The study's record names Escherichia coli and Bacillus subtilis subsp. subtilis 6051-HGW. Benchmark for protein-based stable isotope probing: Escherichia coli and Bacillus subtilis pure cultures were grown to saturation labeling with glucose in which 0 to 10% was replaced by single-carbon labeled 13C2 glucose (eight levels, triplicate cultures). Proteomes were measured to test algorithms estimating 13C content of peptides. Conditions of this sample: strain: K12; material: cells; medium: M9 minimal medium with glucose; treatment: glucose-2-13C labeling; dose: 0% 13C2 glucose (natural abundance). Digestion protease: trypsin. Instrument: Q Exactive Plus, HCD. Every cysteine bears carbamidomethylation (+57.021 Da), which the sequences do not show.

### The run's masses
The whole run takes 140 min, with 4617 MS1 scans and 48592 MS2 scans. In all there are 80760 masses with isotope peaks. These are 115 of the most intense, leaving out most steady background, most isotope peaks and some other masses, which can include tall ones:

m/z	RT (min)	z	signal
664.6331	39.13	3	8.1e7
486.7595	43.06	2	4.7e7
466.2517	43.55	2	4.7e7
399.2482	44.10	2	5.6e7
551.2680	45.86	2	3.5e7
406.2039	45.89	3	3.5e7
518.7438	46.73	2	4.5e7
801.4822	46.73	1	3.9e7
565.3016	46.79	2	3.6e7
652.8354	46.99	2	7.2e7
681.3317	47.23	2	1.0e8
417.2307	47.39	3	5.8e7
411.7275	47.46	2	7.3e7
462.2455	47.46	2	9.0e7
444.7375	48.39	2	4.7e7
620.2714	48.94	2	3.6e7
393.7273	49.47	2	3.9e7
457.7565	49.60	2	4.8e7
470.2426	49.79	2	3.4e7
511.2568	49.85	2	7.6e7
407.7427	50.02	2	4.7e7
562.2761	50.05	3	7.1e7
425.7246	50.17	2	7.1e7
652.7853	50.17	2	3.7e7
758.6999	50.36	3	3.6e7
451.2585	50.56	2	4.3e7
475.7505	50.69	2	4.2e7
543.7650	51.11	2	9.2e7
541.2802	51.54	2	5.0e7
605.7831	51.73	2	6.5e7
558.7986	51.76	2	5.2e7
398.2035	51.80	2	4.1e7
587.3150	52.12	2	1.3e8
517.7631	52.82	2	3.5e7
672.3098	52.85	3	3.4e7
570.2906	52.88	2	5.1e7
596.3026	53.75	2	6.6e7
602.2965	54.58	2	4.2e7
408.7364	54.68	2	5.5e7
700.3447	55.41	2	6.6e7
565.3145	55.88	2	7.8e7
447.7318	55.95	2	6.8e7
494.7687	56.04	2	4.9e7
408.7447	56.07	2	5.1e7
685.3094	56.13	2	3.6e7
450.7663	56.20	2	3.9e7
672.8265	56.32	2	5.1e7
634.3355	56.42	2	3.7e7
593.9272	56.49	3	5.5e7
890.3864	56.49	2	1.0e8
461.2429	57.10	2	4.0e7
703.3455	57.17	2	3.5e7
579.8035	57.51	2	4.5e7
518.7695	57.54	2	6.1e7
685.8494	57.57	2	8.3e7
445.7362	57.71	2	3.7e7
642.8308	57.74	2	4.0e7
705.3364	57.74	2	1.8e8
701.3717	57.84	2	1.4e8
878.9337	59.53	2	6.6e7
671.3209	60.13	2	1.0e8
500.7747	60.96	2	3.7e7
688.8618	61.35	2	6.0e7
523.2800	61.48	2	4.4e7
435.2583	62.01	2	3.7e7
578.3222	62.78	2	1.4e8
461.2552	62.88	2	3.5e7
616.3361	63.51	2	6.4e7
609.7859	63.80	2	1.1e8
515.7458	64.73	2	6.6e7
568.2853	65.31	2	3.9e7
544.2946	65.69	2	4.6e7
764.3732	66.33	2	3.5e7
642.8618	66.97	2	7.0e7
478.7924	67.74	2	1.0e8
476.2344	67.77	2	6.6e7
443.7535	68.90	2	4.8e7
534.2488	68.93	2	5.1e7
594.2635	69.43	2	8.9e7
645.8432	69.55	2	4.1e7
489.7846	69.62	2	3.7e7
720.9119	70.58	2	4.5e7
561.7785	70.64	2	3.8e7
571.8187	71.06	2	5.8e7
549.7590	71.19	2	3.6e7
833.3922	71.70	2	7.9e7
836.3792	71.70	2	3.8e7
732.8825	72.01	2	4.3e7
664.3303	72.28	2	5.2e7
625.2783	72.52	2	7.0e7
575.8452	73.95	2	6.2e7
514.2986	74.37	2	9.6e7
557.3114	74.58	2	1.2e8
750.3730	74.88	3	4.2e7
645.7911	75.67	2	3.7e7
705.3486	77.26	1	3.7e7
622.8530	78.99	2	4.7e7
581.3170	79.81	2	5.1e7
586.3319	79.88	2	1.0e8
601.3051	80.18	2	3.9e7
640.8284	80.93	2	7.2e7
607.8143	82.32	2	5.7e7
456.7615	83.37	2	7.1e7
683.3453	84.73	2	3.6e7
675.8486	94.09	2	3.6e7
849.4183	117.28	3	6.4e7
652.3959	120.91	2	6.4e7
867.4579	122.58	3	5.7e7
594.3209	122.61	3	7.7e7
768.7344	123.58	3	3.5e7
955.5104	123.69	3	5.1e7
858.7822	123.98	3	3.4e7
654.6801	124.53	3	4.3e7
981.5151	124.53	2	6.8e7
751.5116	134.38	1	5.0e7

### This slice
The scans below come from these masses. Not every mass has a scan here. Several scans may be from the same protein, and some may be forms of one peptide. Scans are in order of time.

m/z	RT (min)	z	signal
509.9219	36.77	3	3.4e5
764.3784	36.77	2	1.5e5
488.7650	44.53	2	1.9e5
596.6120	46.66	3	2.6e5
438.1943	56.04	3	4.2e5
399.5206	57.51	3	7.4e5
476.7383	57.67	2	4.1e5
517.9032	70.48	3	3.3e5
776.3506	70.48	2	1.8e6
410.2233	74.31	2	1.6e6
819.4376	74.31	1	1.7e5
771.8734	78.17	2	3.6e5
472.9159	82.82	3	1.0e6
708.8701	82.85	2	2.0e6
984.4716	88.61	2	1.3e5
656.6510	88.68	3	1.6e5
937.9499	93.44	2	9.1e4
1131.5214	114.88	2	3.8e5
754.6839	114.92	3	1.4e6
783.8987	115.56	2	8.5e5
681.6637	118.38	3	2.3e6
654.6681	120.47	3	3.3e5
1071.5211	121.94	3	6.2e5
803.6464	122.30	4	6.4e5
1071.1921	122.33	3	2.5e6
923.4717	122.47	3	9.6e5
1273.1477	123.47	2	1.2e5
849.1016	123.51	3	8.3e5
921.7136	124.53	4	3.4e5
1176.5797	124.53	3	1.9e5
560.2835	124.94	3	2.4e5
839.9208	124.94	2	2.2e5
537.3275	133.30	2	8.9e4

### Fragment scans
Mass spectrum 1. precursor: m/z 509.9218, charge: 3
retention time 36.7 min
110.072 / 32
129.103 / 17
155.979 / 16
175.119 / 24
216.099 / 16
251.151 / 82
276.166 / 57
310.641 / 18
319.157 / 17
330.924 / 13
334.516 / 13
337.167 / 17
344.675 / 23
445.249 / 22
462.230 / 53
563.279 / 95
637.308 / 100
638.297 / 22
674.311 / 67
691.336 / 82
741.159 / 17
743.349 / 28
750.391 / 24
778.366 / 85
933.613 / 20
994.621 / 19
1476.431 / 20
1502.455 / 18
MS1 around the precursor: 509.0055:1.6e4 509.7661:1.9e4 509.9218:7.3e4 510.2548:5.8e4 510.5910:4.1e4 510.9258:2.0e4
Candidate sequences:
  LHSQGNLSQTNNSK (confidence 90%)
Source protein: Flagellar basal-body rod protein FlgG (flgG, P0ABX7)
Marked peaks: {"110.072": "imm. H", "129.103": "y(1)-H2O+", "216.099": "internal SQ", "251.151": "b(2)+", "310.641": "b(6)-NH3++", "319.157": "b(6)++", "337.167": "y(6)-H2O++", "462.230": "y(4)+", "563.279": "y(5)+", "637.308": "b(6)+", "674.311": "y(6)-NH3+", "691.336": "y(6)+", "750.391": "b(7)+", "778.366": "y(7)+"}

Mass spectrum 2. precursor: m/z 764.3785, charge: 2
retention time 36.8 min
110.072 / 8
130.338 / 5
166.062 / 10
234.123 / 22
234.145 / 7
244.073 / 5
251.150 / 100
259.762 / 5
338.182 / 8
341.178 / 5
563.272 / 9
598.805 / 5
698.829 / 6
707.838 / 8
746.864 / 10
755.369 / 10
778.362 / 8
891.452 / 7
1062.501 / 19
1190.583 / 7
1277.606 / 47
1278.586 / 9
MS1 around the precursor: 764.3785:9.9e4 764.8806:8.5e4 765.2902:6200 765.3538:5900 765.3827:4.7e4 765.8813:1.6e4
Same neutral mass as scan 1, at another charge and at about the same time. The peaks in common include scan 1's b(2)+, y(5)+ and y(7)+.
Candidate sequences:
  LHSQGNLSQTNNSK (confidence 99%)
Source protein: Flagellar basal-body rod protein FlgG (flgG, P0ABX7)
Marked peaks: {"110.072": "imm. H", "234.145": "y(2)+", "251.150": "b(2)+", "338.182": "b(3)+", "563.272": "y(5)+", "698.829": "y(13)-H2O++", "707.838": "y(13)++", "755.369": "parent-H2O++", "778.362": "y(7)+", "891.452": "y(8)+", "1062.501": "y(10)+", "1190.583": "y(11)+", "1277.606": "y(12)+"}

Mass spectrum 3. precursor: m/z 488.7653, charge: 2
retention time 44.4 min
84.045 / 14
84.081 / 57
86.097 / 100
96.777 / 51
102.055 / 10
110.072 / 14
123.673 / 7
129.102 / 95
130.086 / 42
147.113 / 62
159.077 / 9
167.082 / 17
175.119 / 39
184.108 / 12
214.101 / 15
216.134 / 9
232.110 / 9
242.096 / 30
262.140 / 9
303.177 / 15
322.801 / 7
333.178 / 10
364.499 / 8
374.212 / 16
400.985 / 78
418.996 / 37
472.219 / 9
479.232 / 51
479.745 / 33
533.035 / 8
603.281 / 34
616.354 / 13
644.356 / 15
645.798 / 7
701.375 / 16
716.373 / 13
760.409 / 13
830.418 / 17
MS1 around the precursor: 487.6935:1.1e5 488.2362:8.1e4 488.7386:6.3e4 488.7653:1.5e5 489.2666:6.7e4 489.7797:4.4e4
Candidate sequences: no peptide assigned

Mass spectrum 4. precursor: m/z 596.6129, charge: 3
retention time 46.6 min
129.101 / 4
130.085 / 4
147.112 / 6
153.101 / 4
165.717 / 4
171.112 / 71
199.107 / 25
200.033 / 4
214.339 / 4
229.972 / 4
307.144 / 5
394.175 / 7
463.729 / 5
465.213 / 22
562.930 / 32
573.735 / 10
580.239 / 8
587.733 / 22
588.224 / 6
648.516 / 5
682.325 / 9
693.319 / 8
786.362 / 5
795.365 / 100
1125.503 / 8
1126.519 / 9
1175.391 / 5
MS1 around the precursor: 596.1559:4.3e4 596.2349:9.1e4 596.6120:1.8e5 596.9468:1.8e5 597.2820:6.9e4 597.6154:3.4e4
Candidate sequences:
  TPPEERDQAAIDASCK (confidence 99%)
Source protein: Glutathione S-transferase GstB (gstB, P0ACA7)
Marked peaks: {"129.101": "y(1)-H2O+", "130.085": "y(1)-NH3+", "147.112": "y(1)+", "171.112": "a(2)+", "199.107": "b(2)+", "307.144": "y(2)+", "394.175": "y(3)+", "465.213": "y(4)+", "562.930": "y(15)+++", "580.239": "y(5)+", "693.319": "y(6)+", "786.362": "y(14)-H2O++", "795.365": "y(14)++"}

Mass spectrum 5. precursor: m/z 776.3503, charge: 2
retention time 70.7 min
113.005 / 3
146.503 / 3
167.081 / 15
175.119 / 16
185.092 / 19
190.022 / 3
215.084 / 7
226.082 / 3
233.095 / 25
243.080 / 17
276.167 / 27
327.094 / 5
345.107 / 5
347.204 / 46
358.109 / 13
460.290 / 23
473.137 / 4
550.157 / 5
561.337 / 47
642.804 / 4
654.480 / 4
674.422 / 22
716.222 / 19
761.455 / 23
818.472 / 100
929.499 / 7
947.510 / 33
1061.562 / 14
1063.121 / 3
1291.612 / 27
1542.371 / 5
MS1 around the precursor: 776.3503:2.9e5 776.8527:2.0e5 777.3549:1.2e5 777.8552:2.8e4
Candidate sequences:
  EMDDNEGSLTLATR (confidence 99%)
Source protein: Bifunctional purine biosynthesis protein PurH (purH, P15639)
Marked peaks: {"175.119": "y(1)+", "233.095": "a(2)+", "243.080": "b(2)-H2O+", "276.167": "y(2)+", "345.107": "internal DDN", "347.204": "y(3)+", "358.109": "b(3)-H2O+", "460.290": "y(4)+", "473.137": "b(4)-H2O+", "561.337": "y(5)+", "674.422": "y(6)+", "716.222": "b(6)-H2O+", "761.455": "y(7)+", "818.472": "y(8)+", "929.499": "y(9)-H2O+", "947.510": "y(9)+", "1061.562": "y(10)+", "1291.612": "y(12)+"}

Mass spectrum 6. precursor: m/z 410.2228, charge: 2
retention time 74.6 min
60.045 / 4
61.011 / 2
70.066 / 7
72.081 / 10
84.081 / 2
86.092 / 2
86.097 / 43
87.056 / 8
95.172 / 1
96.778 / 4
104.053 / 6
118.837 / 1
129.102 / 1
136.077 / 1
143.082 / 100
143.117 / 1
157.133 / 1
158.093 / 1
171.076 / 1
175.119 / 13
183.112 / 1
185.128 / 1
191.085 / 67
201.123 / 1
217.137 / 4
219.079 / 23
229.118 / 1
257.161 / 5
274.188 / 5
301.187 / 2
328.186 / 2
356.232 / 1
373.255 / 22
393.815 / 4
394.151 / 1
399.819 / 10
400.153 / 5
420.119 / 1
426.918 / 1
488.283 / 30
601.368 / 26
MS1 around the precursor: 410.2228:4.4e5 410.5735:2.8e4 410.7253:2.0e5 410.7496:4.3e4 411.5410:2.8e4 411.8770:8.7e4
Candidate sequences:
  SMLDVVR (confidence 99%)
Source protein: Protein GrpE (grpE, P09372)
Marked peaks: {"60.045": "a(1)+", "72.081": "imm. V", "86.097": "imm. L/I", "104.053": "imm. M", "158.093": "y(1)-NH3+", "175.119": "y(1)+", "191.085": "a(2)+", "201.123": "internal LD-CO", "219.079": "b(2)+", "229.118": "internal LD", "257.161": "y(2)-NH3+", "274.188": "y(2)+", "301.187": "y(5)++", "328.186": "internal LDV", "356.232": "y(3)-NH3+", "373.255": "y(3)+", "488.283": "y(4)+", "601.368": "y(5)+"}

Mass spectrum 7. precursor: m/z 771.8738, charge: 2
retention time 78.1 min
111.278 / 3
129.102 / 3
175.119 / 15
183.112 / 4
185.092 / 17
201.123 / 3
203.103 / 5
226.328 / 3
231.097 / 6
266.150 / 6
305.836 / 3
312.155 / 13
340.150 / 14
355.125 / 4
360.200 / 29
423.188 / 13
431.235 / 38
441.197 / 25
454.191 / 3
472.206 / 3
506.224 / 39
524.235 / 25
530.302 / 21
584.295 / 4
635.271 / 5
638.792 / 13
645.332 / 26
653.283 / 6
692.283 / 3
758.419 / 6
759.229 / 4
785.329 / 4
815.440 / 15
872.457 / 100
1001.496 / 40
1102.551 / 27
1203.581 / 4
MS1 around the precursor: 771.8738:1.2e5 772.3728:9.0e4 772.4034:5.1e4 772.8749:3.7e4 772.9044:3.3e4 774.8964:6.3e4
Candidate sequences:
  [Gln->pyro-Glu]-QEVTTEGGLDVAGQR (confidence 99%)
Source protein: Pyridoxine 5'-phosphate synthase (pdxJ, P0A795)
Marked peaks: {"175.119": "y(1)+", "183.112": "internal VT-H2O", "185.092": "internal TT-H2O", "201.123": "internal VT", "203.103": "internal TT", "231.097": "internal TE", "312.155": "a(3)+", "340.150": "b(3)+", "360.200": "y(3)+", "423.188": "b(4)-H2O+", "431.235": "y(4)+", "441.197": "b(4)+", "524.235": "b(5)-H2O+", "530.302": "y(5)+", "645.332": "y(6)+", "653.283": "b(6)-H2O+", "758.419": "y(7)+", "785.329": "b(8)+", "815.440": "y(8)+", "872.457": "y(9)+", "1001.496": "y(10)+", "1102.551": "y(11)+", "1203.581": "y(12)+"}

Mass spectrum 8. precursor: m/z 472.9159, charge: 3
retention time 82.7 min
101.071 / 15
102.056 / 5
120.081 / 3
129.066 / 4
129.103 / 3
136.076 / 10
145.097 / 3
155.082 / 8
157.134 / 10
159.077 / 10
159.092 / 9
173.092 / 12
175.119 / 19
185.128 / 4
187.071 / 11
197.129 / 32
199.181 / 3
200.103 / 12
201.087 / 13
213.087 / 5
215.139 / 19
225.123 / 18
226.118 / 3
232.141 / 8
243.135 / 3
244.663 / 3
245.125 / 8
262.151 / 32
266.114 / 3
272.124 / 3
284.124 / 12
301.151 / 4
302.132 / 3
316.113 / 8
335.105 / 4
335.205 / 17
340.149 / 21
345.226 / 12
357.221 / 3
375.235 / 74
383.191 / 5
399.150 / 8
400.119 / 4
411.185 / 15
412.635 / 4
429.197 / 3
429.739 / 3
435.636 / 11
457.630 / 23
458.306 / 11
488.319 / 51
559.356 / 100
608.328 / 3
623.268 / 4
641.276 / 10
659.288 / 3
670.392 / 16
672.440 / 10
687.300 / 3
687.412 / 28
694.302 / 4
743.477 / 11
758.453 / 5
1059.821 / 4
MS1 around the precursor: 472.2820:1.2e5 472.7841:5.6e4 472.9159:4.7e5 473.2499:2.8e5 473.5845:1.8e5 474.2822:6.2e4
Candidate sequences:
  ELDAETAQAIISR (confidence 99%)
Source protein: Bifunctional purine biosynthesis protein PurH (purH, P15639)
Marked peaks: {"101.071": "imm. Q", "102.056": "a(1)+", "145.097": "internal TA-CO", "155.082": "internal TA-H2O", "157.134": "internal AI-CO", "159.077": "internal DA-CO", "173.092": "internal TA", "175.119": "y(1)+", "185.128": "internal AI", "187.071": "internal DA", "200.103": "internal AQ", "201.087": "internal AE", "215.139": "a(2)+", "225.123": "b(2)-H2O+", "243.135": "b(2)+", "244.663": "y(4)++", "245.125": "y(2)-NH3+", "262.151": "y(2)+", "284.124": "internal AET-H2O", "301.151": "internal TAQ", "302.132": "internal AET", "316.113": "internal DAE", "335.205": "y(6)-H2O++", "340.149": "b(3)-H2O+", "357.221": "y(3)-H2O+", "375.235": "y(3)+", "411.185": "b(4)-H2O+", "429.197": "b(4)+", "488.319": "y(4)+", "559.356": "y(5)+", "641.276": "b(6)-H2O+", "659.288": "b(6)+", "670.392": "y(6)-NH3+", "687.412": "y(6)+", "758.453": "y(7)+"}

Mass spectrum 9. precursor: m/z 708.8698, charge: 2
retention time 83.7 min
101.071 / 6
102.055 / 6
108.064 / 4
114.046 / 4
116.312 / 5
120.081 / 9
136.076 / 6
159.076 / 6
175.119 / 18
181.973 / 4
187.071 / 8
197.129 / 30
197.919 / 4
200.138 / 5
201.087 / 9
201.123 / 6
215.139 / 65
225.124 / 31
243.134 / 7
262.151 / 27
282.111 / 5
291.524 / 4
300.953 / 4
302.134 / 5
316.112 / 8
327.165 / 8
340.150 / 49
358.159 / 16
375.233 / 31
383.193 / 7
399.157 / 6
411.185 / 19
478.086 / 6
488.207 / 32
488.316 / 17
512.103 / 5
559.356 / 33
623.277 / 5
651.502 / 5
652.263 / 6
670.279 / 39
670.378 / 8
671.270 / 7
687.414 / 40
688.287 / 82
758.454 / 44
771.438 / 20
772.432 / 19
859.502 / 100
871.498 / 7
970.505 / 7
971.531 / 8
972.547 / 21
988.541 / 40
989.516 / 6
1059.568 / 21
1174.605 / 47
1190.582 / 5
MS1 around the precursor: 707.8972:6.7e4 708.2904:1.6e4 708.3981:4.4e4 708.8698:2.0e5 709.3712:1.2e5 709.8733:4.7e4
Same neutral mass as scan 8, at another charge. Shared peaks include that scan's b(2)+, y(1)+, y(2)+, y(3)+, y(4)+, y(5)+, y(6)+ and y(7)+.
Candidate sequences:
  ELDAETAQAIISR (confidence 99%)
Source protein: Bifunctional purine biosynthesis protein PurH (purH, P15639)
Marked peaks: {"101.071": "imm. Q", "102.055": "a(1)+", "159.076": "internal DA-CO", "175.119": "y(1)+", "187.071": "internal DA", "201.087": "internal AE", "201.123": "internal IS", "215.139": "a(2)+", "225.124": "b(2)-H2O+", "243.134": "b(2)+", "262.151": "y(2)+", "302.134": "internal AET", "316.112": "internal DAE", "340.150": "b(3)-H2O+", "358.159": "b(3)+", "375.233": "y(3)+", "411.185": "b(4)-H2O+", "488.316": "y(4)+", "559.356": "y(5)+", "687.414": "y(6)+", "758.454": "y(7)+", "859.502": "y(8)+", "988.541": "y(9)+", "1174.605": "y(11)+"}

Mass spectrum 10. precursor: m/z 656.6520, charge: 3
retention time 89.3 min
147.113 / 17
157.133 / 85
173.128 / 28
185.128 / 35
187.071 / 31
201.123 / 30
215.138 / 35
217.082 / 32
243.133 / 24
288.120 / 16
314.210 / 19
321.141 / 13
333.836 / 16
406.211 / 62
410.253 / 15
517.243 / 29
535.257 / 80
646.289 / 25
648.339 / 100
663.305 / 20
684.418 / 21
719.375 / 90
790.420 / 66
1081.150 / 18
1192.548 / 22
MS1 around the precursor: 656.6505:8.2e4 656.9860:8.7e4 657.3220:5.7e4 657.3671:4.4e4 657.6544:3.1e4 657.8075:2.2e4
Candidate sequences:
  ALSYNNIADTDAALECVK (confidence 99%)
Source protein: Bifunctional purine biosynthesis protein PurH (purH, P15639)
Marked peaks: {"147.113": "y(1)+", "157.133": "a(2)+", "173.128": "internal LS-CO", "185.128": "b(2)+", "187.071": "internal AD", "201.123": "internal LS", "215.138": "internal LE-CO", "217.082": "internal DT", "243.133": "internal LE", "288.120": "internal ADT", "406.211": "y(3)+", "517.243": "y(4)-H2O+", "535.257": "y(4)+", "646.289": "b(6)-NH3+", "648.339": "y(5)+", "663.305": "b(6)+", "719.375": "y(6)+", "790.420": "y(7)+", "1192.548": "y(11)+"}

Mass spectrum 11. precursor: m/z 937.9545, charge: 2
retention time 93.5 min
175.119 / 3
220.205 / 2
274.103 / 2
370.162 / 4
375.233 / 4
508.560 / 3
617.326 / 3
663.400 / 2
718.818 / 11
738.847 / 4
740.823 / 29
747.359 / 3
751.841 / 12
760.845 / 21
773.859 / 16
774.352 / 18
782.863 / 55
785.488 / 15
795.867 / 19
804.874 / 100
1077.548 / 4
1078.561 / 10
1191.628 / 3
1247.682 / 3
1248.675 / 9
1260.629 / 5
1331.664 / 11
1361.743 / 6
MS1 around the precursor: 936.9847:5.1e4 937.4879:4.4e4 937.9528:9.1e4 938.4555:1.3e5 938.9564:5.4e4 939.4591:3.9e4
Candidate sequences: no confident match

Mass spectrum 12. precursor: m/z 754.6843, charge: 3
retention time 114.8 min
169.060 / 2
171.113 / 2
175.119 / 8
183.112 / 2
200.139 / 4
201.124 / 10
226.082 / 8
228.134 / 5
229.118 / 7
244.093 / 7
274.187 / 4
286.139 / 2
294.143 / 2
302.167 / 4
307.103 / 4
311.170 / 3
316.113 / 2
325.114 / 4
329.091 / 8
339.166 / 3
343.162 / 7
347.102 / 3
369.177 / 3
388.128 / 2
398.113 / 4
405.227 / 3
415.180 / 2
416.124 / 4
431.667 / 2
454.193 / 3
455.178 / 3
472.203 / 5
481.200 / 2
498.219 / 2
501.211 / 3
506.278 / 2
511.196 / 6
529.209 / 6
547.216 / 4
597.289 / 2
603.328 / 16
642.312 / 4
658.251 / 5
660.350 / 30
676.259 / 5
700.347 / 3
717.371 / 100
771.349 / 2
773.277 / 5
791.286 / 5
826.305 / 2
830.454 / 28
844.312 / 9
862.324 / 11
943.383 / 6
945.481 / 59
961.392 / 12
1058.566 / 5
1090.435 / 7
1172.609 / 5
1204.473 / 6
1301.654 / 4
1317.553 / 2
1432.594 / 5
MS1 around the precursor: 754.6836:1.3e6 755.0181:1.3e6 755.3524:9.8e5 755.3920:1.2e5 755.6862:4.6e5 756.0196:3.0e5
Candidate sequences:
  EGCSLEDAVENIDIGGPTMVR (confidence 99%)
Source protein: Bifunctional purine biosynthesis protein PurH (purH, P15639)
Marked peaks: {"169.060": "b(2)-H2O+", "171.113": "internal AV", "175.119": "y(1)+", "183.112": "internal SL-H2O", "200.139": "internal NI-CO", "201.124": "internal SL", "226.082": "internal EN-H2O", "228.134": "internal NI", "229.118": "internal VE", "244.093": "internal EN", "274.187": "y(2)+", "286.139": "internal DAV", "302.167": "y(5)++", "316.113": "internal EDA", "329.091": "b(3)-H2O+", "343.162": "internal VEN", "347.102": "b(3)+", "405.227": "y(3)+", "415.180": "internal EDAV", "416.124": "b(4)-H2O+", "472.203": "internal ENID", "506.278": "y(4)+", "529.209": "b(5)-H2O+", "547.216": "b(5)+", "603.328": "y(5)+", "658.251": "b(6)-H2O+", "660.350": "y(6)+", "676.259": "b(6)+", "700.347": "y(7)-NH3+", "717.371": "y(7)+", "773.277": "b(7)-H2O+", "791.286": "b(7)+", "830.454": "y(8)+", "844.312": "b(8)-H2O+", "862.324": "b(8)+", "943.383": "b(9)-H2O+", "945.481": "y(9)+", "961.392": "b(9)+", "1058.566": "y(10)+", "1090.435": "b(10)+", "1172.609": "y(11)+", "1204.473": "b(11)+", "1301.654": "y(12)+", "1317.553": "b(12)+", "1432.594": "b(13)+"}

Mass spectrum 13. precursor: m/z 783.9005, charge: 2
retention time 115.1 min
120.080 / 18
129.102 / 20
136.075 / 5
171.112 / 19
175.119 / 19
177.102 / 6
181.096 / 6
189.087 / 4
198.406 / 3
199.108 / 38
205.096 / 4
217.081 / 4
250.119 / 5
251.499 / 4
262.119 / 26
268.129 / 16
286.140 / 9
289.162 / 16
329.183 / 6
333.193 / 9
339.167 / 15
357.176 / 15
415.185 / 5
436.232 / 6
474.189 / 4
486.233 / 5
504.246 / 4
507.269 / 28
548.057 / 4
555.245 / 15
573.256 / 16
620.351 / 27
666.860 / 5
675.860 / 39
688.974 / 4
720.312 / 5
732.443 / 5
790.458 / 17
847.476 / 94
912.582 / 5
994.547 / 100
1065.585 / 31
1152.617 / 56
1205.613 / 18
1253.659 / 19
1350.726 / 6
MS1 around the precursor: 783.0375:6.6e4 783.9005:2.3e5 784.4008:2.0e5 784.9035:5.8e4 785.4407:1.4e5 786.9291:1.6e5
Candidate sequences:
  TDPTSAFGGIIAFNR (confidence 99%)
Source protein: Bifunctional purine biosynthesis protein PurH (purH, P15639)
Marked peaks: {"120.080": "imm. F", "171.112": "internal GI", "175.119": "y(1)+", "177.102": "internal FG-CO", "181.096": "internal PT-H2O", "189.087": "a(2)+", "199.108": "internal PT", "205.096": "internal FG", "217.081": "b(2)+", "262.119": "internal FN", "286.140": "a(3)+", "289.162": "y(2)+", "357.176": "internal PTSA", "415.185": "b(4)+", "436.232": "y(3)+", "504.246": "internal PTSAF", "507.269": "y(4)+", "555.245": "b(6)-H2O+", "573.256": "b(6)+", "620.351": "y(5)+", "666.860": "y(13)-H2O++", "675.860": "y(13)++", "720.312": "b(7)+", "790.458": "y(7)+", "847.476": "y(8)+", "994.547": "y(9)+", "1065.585": "y(10)+", "1152.617": "y(11)+", "1253.659": "y(12)+", "1350.726": "y(13)+"}

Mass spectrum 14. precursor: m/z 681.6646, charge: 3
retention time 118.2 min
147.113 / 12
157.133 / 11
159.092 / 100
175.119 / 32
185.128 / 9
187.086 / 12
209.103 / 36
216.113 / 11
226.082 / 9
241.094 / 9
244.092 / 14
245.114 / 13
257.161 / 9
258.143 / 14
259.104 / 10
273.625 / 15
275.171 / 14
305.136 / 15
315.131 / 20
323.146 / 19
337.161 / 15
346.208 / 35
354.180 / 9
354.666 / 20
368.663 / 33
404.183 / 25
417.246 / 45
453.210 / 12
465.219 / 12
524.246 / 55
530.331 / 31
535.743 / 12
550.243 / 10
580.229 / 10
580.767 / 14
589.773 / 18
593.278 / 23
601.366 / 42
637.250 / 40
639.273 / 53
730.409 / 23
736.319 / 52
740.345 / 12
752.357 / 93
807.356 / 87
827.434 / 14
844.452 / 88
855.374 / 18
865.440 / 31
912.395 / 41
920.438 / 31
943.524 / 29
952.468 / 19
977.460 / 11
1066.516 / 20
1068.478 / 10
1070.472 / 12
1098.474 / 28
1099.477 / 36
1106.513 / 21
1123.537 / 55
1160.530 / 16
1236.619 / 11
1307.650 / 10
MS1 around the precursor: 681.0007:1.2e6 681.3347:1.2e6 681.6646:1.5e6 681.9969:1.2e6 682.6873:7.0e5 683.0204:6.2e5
Candidate sequences:
  HANPCGVAIGNSILDAYDR (confidence 99%)
Source protein: Bifunctional purine biosynthesis protein PurH (purH, P15639)
Marked peaks: {"157.133": "internal AI-CO", "175.119": "y(1)+", "185.128": "internal AI", "209.103": "b(2)+", "241.094": "internal GNS-H2O", "259.104": "internal GNS", "305.136": "b(3)-H2O+", "323.146": "b(3)+", "368.663": "b(7)++", "404.183": "b(8)++", "453.210": "y(3)+", "524.246": "y(4)+", "580.229": "b(5)+", "580.767": "b(12)-H2O++", "589.773": "b(12)++", "637.250": "b(6)+", "639.273": "y(5)+", "736.319": "b(7)+", "752.357": "y(6)+", "807.356": "b(8)+", "865.440": "y(7)+", "920.438": "b(9)+", "952.468": "y(8)+", "977.460": "b(10)+", "1066.516": "y(9)+", "1106.513": "y(10)-NH3+", "1123.537": "y(10)+", "1160.530": "b(12)-H2O+", "1236.619": "y(11)+", "1307.650": "y(12)+"}

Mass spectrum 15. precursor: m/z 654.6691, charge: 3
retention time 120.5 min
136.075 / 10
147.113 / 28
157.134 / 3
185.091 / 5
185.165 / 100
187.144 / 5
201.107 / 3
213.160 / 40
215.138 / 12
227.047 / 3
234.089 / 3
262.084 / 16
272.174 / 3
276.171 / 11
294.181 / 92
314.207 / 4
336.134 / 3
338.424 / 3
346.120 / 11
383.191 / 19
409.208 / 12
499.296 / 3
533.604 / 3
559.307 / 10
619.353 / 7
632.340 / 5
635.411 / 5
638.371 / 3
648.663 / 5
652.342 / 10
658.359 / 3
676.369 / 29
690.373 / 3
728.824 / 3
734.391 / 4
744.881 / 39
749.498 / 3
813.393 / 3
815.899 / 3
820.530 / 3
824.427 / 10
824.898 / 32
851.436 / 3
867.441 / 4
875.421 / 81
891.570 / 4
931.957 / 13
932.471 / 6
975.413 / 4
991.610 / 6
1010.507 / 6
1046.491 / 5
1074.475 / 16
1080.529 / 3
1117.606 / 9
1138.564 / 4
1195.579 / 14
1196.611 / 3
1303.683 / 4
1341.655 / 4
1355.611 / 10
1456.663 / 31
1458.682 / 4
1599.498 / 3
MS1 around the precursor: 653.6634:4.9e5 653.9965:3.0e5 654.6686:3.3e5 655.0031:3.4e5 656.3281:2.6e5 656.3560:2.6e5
Candidate sequences:
  VLTCGQWGERVPGLDFK (confidence 99%)
Source protein: Bifunctional purine biosynthesis protein PurH (purH, P15639)
Marked peaks: {"147.113": "y(1)+", "185.165": "a(2)+", "187.144": "internal LT-CO", "213.160": "b(2)+", "215.138": "internal LT", "234.089": "internal TC-CO", "262.084": "internal TC", "276.171": "y(2)-H2O+", "294.181": "y(2)+", "314.207": "b(3)+", "346.120": "internal CGQ", "383.191": "internal PGLD", "409.208": "y(3)+", "559.307": "y(10)++", "648.663": "parent-H2O+++", "652.342": "y(11)++", "658.359": "y(6)-H2O+", "676.369": "y(6)+", "744.881": "y(13)++", "815.899": "y(14)-H2O++", "824.898": "y(14)++", "875.421": "y(15)++", "931.957": "y(16)++", "1117.606": "y(10)+", "1303.683": "y(11)+"}

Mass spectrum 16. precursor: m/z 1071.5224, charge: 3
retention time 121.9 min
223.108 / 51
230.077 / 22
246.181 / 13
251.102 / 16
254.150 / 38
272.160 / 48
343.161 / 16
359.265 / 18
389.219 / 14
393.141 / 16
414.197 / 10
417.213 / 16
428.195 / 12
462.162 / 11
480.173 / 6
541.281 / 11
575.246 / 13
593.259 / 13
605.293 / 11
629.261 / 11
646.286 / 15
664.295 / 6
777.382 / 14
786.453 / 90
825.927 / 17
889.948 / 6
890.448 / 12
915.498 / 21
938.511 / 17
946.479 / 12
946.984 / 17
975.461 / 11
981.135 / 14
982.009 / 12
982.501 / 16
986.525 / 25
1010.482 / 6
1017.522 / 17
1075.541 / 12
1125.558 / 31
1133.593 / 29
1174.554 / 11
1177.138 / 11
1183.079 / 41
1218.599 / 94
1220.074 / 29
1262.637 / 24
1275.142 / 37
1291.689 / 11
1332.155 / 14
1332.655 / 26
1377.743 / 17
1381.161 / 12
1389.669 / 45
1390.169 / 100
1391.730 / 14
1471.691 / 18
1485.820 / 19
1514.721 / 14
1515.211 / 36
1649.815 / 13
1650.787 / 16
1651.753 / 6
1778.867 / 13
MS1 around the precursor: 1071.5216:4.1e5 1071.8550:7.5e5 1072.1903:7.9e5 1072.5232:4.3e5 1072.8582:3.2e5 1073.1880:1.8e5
Candidate sequences:
  ALSYN[Deamidated]NIADTDAALECVKEFAEPACVIVK (confidence 60%)
  ALSYNN[Deamidated]IADTDAALECVKEFAEPACVIVK (confidence 40%)
Localization is not certain.
Source protein: Bifunctional purine biosynthesis protein PurH (purH, P15639)
Marked peaks, taking the likeliest candidate: {"223.108": "internal SY-CO", "230.077": "internal N[Deamidated]N", "246.181": "y(2)+", "251.102": "internal SY", "254.150": "b(3)-H2O+", "272.160": "b(3)+", "343.161": "internal N[Deamidated]NI", "359.265": "y(3)+", "393.141": "internal YN[Deamidated]N", "414.197": "internal N[Deamidated]NIA", "417.213": "b(4)-H2O+", "428.195": "internal PACV", "480.173": "internal SYN[Deamidated]N", "541.281": "internal PACVI", "646.286": "b(6)-H2O+", "664.295": "b(6)+", "777.382": "b(7)+", "786.453": "y(7)+", "889.948": "y(15)++", "890.448": "y(15)++ isotope", "915.498": "y(8)+", "946.479": "y(16)++", "946.984": "y(16)++ isotope", "981.135": "y(26)+++", "982.009": "y(17)++", "986.525": "y(9)+", "1017.522": "y(18)++", "1125.558": "y(20)++", "1133.593": "y(10)+", "1174.554": "y(21)-NH3++", "1183.079": "y(21)++", "1218.599": "y(22)++", "1262.637": "y(11)+", "1275.142": "y(23)++", "1332.155": "y(24)++", "1332.655": "y(24)++ isotope", "1381.161": "y(25)-NH3++", "1389.669": "y(25)++", "1390.169": "y(25)++ isotope", "1514.721": "y(27)++", "1515.211": "y(27)++ isotope", "1649.815": "y(14)+", "1778.867": "y(15)+"}

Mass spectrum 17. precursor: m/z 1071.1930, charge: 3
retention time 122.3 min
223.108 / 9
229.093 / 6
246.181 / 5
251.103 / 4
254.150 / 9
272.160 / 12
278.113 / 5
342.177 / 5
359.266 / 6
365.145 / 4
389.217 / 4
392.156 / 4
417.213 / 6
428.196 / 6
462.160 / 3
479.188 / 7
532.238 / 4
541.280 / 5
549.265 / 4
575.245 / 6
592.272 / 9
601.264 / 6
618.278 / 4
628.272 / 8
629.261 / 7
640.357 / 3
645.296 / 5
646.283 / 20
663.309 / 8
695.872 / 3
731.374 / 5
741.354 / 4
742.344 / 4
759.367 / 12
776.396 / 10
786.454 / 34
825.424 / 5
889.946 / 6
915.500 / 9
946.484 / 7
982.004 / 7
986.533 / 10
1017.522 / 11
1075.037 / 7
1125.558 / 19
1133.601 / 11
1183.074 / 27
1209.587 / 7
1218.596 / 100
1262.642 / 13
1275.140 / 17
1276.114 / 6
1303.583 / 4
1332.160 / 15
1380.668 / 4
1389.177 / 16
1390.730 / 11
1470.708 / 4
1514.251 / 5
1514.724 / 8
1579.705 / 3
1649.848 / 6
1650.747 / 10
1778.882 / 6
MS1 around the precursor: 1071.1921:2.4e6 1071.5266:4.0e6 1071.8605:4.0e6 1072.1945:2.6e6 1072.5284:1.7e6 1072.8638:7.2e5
Relative to scan 10, the neutral mass is about 1243.62 Da heavier. Shared peaks include that scan's b(6)+. Moved by the same mass: scan 10's y(1)+ to 1390.730 (y(12)+ here), y(3)+ to 1649.848 (y(14)+ here), y(4)+ to 1778.882 (y(15)+ here).
Candidate sequences:
  ALSYNNIADTDAALECVKEFAEPACVIVK (confidence 99%)
Source protein: Bifunctional purine biosynthesis protein PurH (purH, P15639)
Marked peaks: {"223.108": "internal SY-CO", "229.093": "internal NN", "246.181": "y(2)+", "251.103": "internal SY", "254.150": "b(3)-H2O+", "272.160": "b(3)+", "278.113": "internal YN", "342.177": "internal NNI", "359.266": "y(3)+", "365.145": "internal SYN", "392.156": "internal YNN", "417.213": "b(4)-H2O+", "428.196": "internal PACV", "479.188": "internal SYNN", "532.238": "b(5)-NH3+", "541.280": "internal PACVI", "549.265": "b(5)+", "645.296": "b(6)-H2O+", "646.283": "b(6)-NH3+", "663.309": "b(6)+", "695.872": "y(12)++", "759.367": "b(7)-NH3+", "776.396": "b(7)+", "786.454": "y(7)+", "825.424": "y(14)++", "889.946": "y(15)++", "915.500": "y(8)+", "946.484": "y(16)++", "982.004": "y(17)++", "986.533": "y(9)+", "1017.522": "y(18)++", "1075.037": "y(19)++", "1125.558": "y(20)++", "1133.601": "y(10)+", "1183.074": "y(21)++", "1209.587": "y(22)-H2O++", "1218.596": "y(22)++", "1262.642": "y(11)+", "1275.140": "y(23)++", "1303.583": "b(13)-NH3+", "1332.160": "y(24)++", "1380.668": "y(25)-NH3++", "1389.177": "y(25)++", "1390.730": "y(12)+", "1470.708": "y(26)++", "1649.848": "y(14)+", "1778.882": "y(15)+"}

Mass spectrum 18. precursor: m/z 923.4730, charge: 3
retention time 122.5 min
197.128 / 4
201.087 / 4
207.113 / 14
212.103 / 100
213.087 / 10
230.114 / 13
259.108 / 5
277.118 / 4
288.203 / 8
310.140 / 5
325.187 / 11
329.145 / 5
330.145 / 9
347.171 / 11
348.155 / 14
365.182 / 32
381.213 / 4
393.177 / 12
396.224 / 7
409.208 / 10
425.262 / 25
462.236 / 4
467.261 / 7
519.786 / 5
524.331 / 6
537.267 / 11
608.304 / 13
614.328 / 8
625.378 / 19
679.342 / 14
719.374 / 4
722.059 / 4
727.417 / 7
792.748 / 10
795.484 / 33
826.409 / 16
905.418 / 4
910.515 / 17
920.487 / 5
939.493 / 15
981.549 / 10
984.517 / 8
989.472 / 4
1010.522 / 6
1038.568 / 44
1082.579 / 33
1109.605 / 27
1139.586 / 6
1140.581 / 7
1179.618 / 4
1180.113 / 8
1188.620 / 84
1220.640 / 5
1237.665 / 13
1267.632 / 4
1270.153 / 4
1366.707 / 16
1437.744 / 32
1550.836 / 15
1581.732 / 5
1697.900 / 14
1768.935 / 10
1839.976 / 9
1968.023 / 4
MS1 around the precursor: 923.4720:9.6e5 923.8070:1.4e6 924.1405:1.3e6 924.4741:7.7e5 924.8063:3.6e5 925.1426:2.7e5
Candidate sequences:
  GTAYPDPVQAAFIAEQAGADGITVHLR (confidence 99%)
Source protein: Pyridoxine 5'-phosphate synthase (pdxJ, P0A795)
Marked peaks: {"197.128": "internal PV", "201.087": "internal AE", "212.103": "b(3)-H2O+", "213.087": "internal PD", "230.114": "b(3)+", "288.203": "y(2)+", "310.140": "internal PDP", "325.187": "internal PVQ", "329.145": "internal AEQ", "365.182": "a(4)+", "393.177": "b(4)+", "396.224": "internal PVQA", "409.208": "internal PDPV", "425.262": "y(3)+", "467.261": "internal PVQAA", "519.786": "y(10)++", "524.331": "y(4)+", "537.267": "internal PDPVQ", "608.304": "internal PDPVQA", "614.328": "internal PVQAAF", "625.378": "y(5)+", "719.374": "y(14)++", "795.484": "y(7)+", "910.515": "y(8)+", "920.487": "y(18)++", "981.549": "y(9)+", "984.517": "y(19)++", "1038.568": "y(10)+", "1082.579": "y(21)++", "1109.605": "y(11)+", "1179.618": "y(23)-H2O++", "1180.113": "y(23)-NH3++", "1188.620": "y(23)++", "1220.640": "y(12)-NH3+", "1237.665": "y(12)+", "1270.153": "y(24)++", "1366.707": "y(13)+", "1437.744": "y(14)+", "1550.836": "y(15)+", "1697.900": "y(16)+", "1768.935": "y(17)+", "1839.976": "y(18)+", "1968.023": "y(19)+"}

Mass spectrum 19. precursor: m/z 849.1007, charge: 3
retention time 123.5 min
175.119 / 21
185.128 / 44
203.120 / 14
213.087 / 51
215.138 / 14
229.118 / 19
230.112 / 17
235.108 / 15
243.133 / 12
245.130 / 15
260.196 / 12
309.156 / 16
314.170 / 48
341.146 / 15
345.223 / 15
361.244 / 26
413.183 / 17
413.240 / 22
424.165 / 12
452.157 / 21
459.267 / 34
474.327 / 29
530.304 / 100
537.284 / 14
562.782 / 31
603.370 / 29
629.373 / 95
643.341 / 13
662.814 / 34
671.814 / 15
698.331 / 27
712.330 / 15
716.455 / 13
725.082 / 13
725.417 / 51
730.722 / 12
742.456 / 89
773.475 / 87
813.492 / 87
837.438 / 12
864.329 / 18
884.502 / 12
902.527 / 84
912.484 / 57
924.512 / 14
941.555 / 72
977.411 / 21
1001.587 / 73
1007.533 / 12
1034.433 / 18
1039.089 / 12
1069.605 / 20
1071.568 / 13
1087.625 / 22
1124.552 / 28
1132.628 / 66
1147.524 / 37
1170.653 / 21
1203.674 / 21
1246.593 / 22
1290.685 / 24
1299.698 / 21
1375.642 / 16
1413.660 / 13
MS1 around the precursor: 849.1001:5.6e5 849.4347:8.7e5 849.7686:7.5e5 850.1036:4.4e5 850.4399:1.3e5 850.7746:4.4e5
Candidate sequences:
  ALEVADKANPDMSAMVEGIELTLK (confidence 99%)
Source protein: Protein GrpE (grpE, P09372)
Marked peaks: {"185.128": "b(2)+", "213.087": "internal PD", "215.138": "internal LT", "229.118": "internal EV", "243.133": "internal LE", "260.196": "y(2)+", "314.170": "b(3)+", "361.244": "y(3)+", "413.240": "b(4)+", "474.327": "y(4)+", "562.782": "b(11)++", "603.370": "y(5)+", "662.814": "b(13)-H2O++", "671.814": "b(13)++", "698.331": "b(14)-H2O++", "716.455": "y(6)+", "773.475": "y(7)+", "884.502": "y(8)-H2O+", "902.527": "y(8)+", "912.484": "b(9)+", "1001.587": "y(9)+", "1124.552": "b(11)+", "1132.628": "y(10)+", "1203.674": "y(11)+", "1290.685": "y(12)+", "1413.660": "b(14)+"}

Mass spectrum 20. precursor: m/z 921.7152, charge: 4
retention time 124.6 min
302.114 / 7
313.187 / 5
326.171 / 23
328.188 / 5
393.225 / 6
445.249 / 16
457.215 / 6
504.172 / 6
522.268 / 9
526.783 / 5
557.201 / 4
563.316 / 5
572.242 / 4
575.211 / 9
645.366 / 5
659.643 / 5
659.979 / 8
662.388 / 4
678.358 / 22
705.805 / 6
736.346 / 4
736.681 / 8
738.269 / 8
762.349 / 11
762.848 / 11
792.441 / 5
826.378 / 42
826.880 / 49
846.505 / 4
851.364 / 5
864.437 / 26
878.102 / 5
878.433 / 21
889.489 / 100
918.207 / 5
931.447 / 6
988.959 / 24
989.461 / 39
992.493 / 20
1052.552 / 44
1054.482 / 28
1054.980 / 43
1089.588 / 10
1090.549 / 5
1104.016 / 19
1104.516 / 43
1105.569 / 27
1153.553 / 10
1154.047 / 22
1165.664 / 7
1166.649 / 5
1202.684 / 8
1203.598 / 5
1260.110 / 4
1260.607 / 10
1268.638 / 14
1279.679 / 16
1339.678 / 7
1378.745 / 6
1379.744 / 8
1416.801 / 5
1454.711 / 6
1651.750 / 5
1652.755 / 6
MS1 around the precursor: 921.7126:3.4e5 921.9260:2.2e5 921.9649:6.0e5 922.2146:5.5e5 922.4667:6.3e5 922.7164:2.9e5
Candidate sequences:
  RGQDDAIMEEHQIQPIDMVVVNLYPFAQTVAR (confidence 99%)
Source protein: Bifunctional purine biosynthesis protein PurH (purH, P15639)
Marked peaks: {"313.187": "internal VVN", "326.171": "internal PID", "445.249": "y(8)++", "457.215": "b(4)+", "526.783": "y(9)++", "572.242": "b(5)+", "645.366": "y(6)+", "659.643": "b(17)+++", "659.979": "b(17)+++ isotope", "705.805": "b(12)++", "736.346": "b(19)+++", "736.681": "b(19)+++ isotope", "762.349": "b(13)++", "762.848": "b(13)++ isotope", "792.441": "y(7)+", "826.378": "b(14)++", "826.880": "b(14)++ isotope", "878.102": "b(23)+++", "889.489": "y(8)+", "931.447": "b(16)++", "988.959": "b(17)++", "989.461": "b(17)++ isotope", "1052.552": "y(9)+", "1054.482": "b(18)++", "1054.980": "b(18)++ isotope", "1104.016": "b(19)++", "1104.516": "b(19)++ isotope", "1153.553": "b(20)++", "1154.047": "b(20)++ isotope", "1260.110": "b(22)++", "1260.607": "b(22)++ isotope", "1279.679": "y(11)+", "1378.745": "y(12)+", "1379.744": "y(12)+ isotope", "1651.750": "b(14)+", "1652.755": "b(14)+ isotope"}
Apparently also in the isolation window: SDWDAYLQWGVEAFR [z=2] - y(3)+ 393.225, b(4)+ 504.172, y(4)+ 522.268, b(5)+ 575.211, y(6)+ 678.358, b(6)+ 738.269, y(7)+ 864.437, y(8)+ 992.493, y(10)+ 1268.638, y(11)+ 1339.678, y(12)+ 1454.711

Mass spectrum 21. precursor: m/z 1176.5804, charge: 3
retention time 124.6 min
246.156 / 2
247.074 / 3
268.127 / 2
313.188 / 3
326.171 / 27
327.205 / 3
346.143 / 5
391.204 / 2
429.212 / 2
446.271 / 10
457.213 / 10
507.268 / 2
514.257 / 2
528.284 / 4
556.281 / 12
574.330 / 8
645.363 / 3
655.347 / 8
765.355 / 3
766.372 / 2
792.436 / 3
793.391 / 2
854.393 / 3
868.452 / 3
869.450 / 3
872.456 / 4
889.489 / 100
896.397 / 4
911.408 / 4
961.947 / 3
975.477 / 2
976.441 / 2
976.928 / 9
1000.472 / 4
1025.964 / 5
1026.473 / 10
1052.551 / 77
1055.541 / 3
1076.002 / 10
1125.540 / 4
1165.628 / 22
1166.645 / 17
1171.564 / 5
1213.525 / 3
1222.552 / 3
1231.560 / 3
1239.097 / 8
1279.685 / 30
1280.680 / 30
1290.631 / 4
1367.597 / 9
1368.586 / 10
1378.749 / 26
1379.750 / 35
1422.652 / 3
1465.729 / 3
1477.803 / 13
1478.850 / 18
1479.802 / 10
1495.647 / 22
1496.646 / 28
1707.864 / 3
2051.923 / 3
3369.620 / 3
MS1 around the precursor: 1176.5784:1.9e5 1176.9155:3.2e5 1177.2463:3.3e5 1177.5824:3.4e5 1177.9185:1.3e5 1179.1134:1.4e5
Compared with scan 20, the neutral mass is about 156.11 Da lighter. The peaks in common include scan 20's y(6)+, y(7)+, y(8)+, y(9)+, y(11)+ and y(12)+. Moved by the same mass, divided by the ion's charge: scan 20's b(14)+ to 1495.647 (b(13)+ here), b(18)++ to 976.441 (b(17)++ here), b(19)++ to 1025.964 (b(18)++ here).
Candidate sequences:
  GQDDAIMEEHQIQPIDMVVVNLYPFAQTVAR (confidence 90%)
Source protein: Bifunctional purine biosynthesis protein PurH (purH, P15639)
Marked peaks: {"246.156": "y(2)+", "247.074": "internal DM", "313.188": "internal VVN", "326.171": "internal PID", "327.205": "internal VNL", "346.143": "internal DMV", "446.271": "y(4)+", "457.213": "internal PIDM", "507.268": "internal HQIQ", "556.281": "internal PIDMV", "574.330": "y(5)+", "645.363": "y(6)+", "655.347": "internal PIDMVV", "792.436": "y(7)+", "872.456": "y(8)-NH3+", "889.489": "y(8)+", "976.441": "b(17)++", "1025.964": "b(18)++", "1026.473": "b(18)++ isotope", "1052.551": "y(9)+", "1165.628": "y(10)+", "1279.685": "y(11)+", "1280.680": "y(11)+ isotope", "1367.597": "b(12)+", "1378.749": "y(12)+", "1379.750": "y(12)+ isotope", "1477.803": "y(13)+", "1495.647": "b(13)+", "1496.646": "b(13)+ isotope"}

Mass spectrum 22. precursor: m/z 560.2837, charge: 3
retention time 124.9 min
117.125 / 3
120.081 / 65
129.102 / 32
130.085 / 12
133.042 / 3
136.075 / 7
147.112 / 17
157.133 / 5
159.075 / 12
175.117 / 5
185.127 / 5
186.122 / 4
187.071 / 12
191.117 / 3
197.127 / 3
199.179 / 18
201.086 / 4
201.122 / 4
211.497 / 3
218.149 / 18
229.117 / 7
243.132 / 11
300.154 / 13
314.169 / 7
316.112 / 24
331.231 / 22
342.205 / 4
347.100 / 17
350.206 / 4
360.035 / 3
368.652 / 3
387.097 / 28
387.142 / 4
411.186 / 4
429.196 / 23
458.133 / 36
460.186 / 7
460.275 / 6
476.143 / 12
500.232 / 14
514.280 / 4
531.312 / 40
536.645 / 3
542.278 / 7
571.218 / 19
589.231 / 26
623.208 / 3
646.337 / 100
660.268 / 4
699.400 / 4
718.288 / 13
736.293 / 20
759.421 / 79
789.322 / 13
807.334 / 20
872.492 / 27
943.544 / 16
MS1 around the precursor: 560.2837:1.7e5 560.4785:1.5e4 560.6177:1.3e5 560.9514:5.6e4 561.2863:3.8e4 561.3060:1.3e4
Candidate sequences:
  ECDALFALLDAELAK (confidence 99%)
Source protein: Glutathione S-transferase GstB (gstB, P0ACA7)
Marked peaks: {"120.081": "imm. F", "129.102": "y(1)-H2O+", "130.085": "y(1)-NH3+", "133.042": "imm. C(cam)", "147.112": "y(1)+", "157.133": "internal AL-CO", "159.075": "internal DA-CO", "185.127": "internal AL", "187.071": "internal DA", "201.086": "internal AE", "201.122": "y(2)-NH3+", "218.149": "y(2)+", "229.117": "internal LD", "243.132": "internal EL", "300.154": "internal DAL", "314.169": "internal AEL", "316.112": "internal DAE", "331.231": "y(3)+", "347.100": "internal CDA", "387.097": "b(3)-H2O+", "429.196": "internal LDAE", "458.133": "b(4)-H2O+", "460.186": "internal CDAL", "460.275": "y(4)+", "476.143": "b(4)+", "514.280": "y(5)-NH3+", "531.312": "y(5)+", "571.218": "b(5)-H2O+", "589.231": "b(5)+", "646.337": "y(6)+", "718.288": "b(6)-H2O+", "736.293": "b(6)+", "759.421": "y(7)+", "789.322": "b(7)-H2O+", "807.334": "b(7)+", "943.544": "y(9)+"}

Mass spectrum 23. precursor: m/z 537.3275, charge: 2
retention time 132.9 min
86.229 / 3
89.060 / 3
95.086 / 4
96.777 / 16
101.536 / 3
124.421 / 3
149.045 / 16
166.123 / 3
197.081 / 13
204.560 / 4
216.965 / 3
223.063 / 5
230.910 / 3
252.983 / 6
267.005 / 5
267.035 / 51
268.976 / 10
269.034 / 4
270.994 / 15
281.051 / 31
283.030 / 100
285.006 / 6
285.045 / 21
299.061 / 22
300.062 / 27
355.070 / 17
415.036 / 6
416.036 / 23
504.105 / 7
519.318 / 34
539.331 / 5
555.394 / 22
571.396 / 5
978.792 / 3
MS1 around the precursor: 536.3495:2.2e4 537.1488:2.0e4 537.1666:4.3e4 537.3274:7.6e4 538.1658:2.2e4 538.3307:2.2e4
Candidate sequences:
  LFQNIAVIR (confidence 50%)
  anything else (confidence 50%)
Source protein: Small basic protein (sbp, P28265, Bacillus subtilis), if the peptide is right
Marked peaks: {"571.396": "y(5)+"}

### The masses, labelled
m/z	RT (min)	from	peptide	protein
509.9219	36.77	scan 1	LHSQGNLSQTNNSK	flgG
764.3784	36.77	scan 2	LHSQGNLSQTNNSK	flgG
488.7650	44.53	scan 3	no label	-
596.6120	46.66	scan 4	TPPEERDQAAIDASCK	gstB
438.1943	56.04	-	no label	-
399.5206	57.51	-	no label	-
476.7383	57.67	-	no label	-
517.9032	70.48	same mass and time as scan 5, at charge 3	EMDDNEGSLTLATR	purH
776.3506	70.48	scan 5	EMDDNEGSLTLATR	purH
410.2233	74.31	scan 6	SMLDVVR	grpE
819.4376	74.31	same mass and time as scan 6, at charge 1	SMLDVVR	grpE
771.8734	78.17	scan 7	[Gln->pyro-Glu]-QEVTTEGGLDVAGQR	pdxJ
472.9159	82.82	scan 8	ELDAETAQAIISR	purH
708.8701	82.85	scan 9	ELDAETAQAIISR	purH
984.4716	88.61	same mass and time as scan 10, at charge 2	ALSYNNIADTDAALECVK	purH
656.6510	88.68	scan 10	ALSYNNIADTDAALECVK	purH
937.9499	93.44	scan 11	no label	-
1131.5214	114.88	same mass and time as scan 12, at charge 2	EGCSLEDAVENIDIGGPTMVR	purH
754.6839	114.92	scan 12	EGCSLEDAVENIDIGGPTMVR	purH
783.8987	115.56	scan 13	TDPTSAFGGIIAFNR	purH
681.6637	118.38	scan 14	HANPCGVAIGNSILDAYDR	purH
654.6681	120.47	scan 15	VLTCGQWGERVPGLDFK	purH
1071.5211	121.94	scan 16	ALSYN[Deamidated]NIADTDAALECVKEFAEPACVIVK (site uncertain)	purH
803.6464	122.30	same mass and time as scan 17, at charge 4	ALSYNNIADTDAALECVKEFAEPACVIVK	purH
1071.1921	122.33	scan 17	ALSYNNIADTDAALECVKEFAEPACVIVK	purH
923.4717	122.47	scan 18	GTAYPDPVQAAFIAEQAGADGITVHLR	pdxJ
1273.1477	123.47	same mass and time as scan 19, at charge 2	ALEVADKANPDMSAMVEGIELTLK	grpE
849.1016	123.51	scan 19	ALEVADKANPDMSAMVEGIELTLK	grpE
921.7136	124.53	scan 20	RGQDDAIMEEHQIQPIDMVVVNLYPFAQTVAR	purH
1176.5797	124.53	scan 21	GQDDAIMEEHQIQPIDMVVVNLYPFAQTVAR	purH
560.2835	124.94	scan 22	ECDALFALLDAELAK	gstB
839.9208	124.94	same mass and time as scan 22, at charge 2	ECDALFALLDAELAK	gstB
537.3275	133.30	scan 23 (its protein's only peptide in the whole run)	LFQNIAVIR (uncertain)	sbp, if the peptide is right (rests on one peptide)

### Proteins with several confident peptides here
- Scans 4 and 22: 2 peptides of Glutathione S-transferase GstB (gstB, P0ACA7). These scans cover residues 120-150 of its 208 residues.
- Scans 5, 8, 9, 10, 12, 13, 14, 15, 16, 17, 20 and 21: 10 peptides of Bifunctional purine biosynthesis protein PurH (purH, P15639). These scans cover residues 83-135, 159-172, 259-306, 310-337 and 364-380 of its 529 residues.
- Scans 6 and 19: 2 peptides of Protein GrpE (grpE, P09372). These scans cover residues 105-135 of its 197 residues.
- Scans 7 and 18: 2 peptides of Pyridoxine 5'-phosphate synthase (pdxJ, P0A795). These scans cover residues 21-47 and 99-113 of its 243 residues.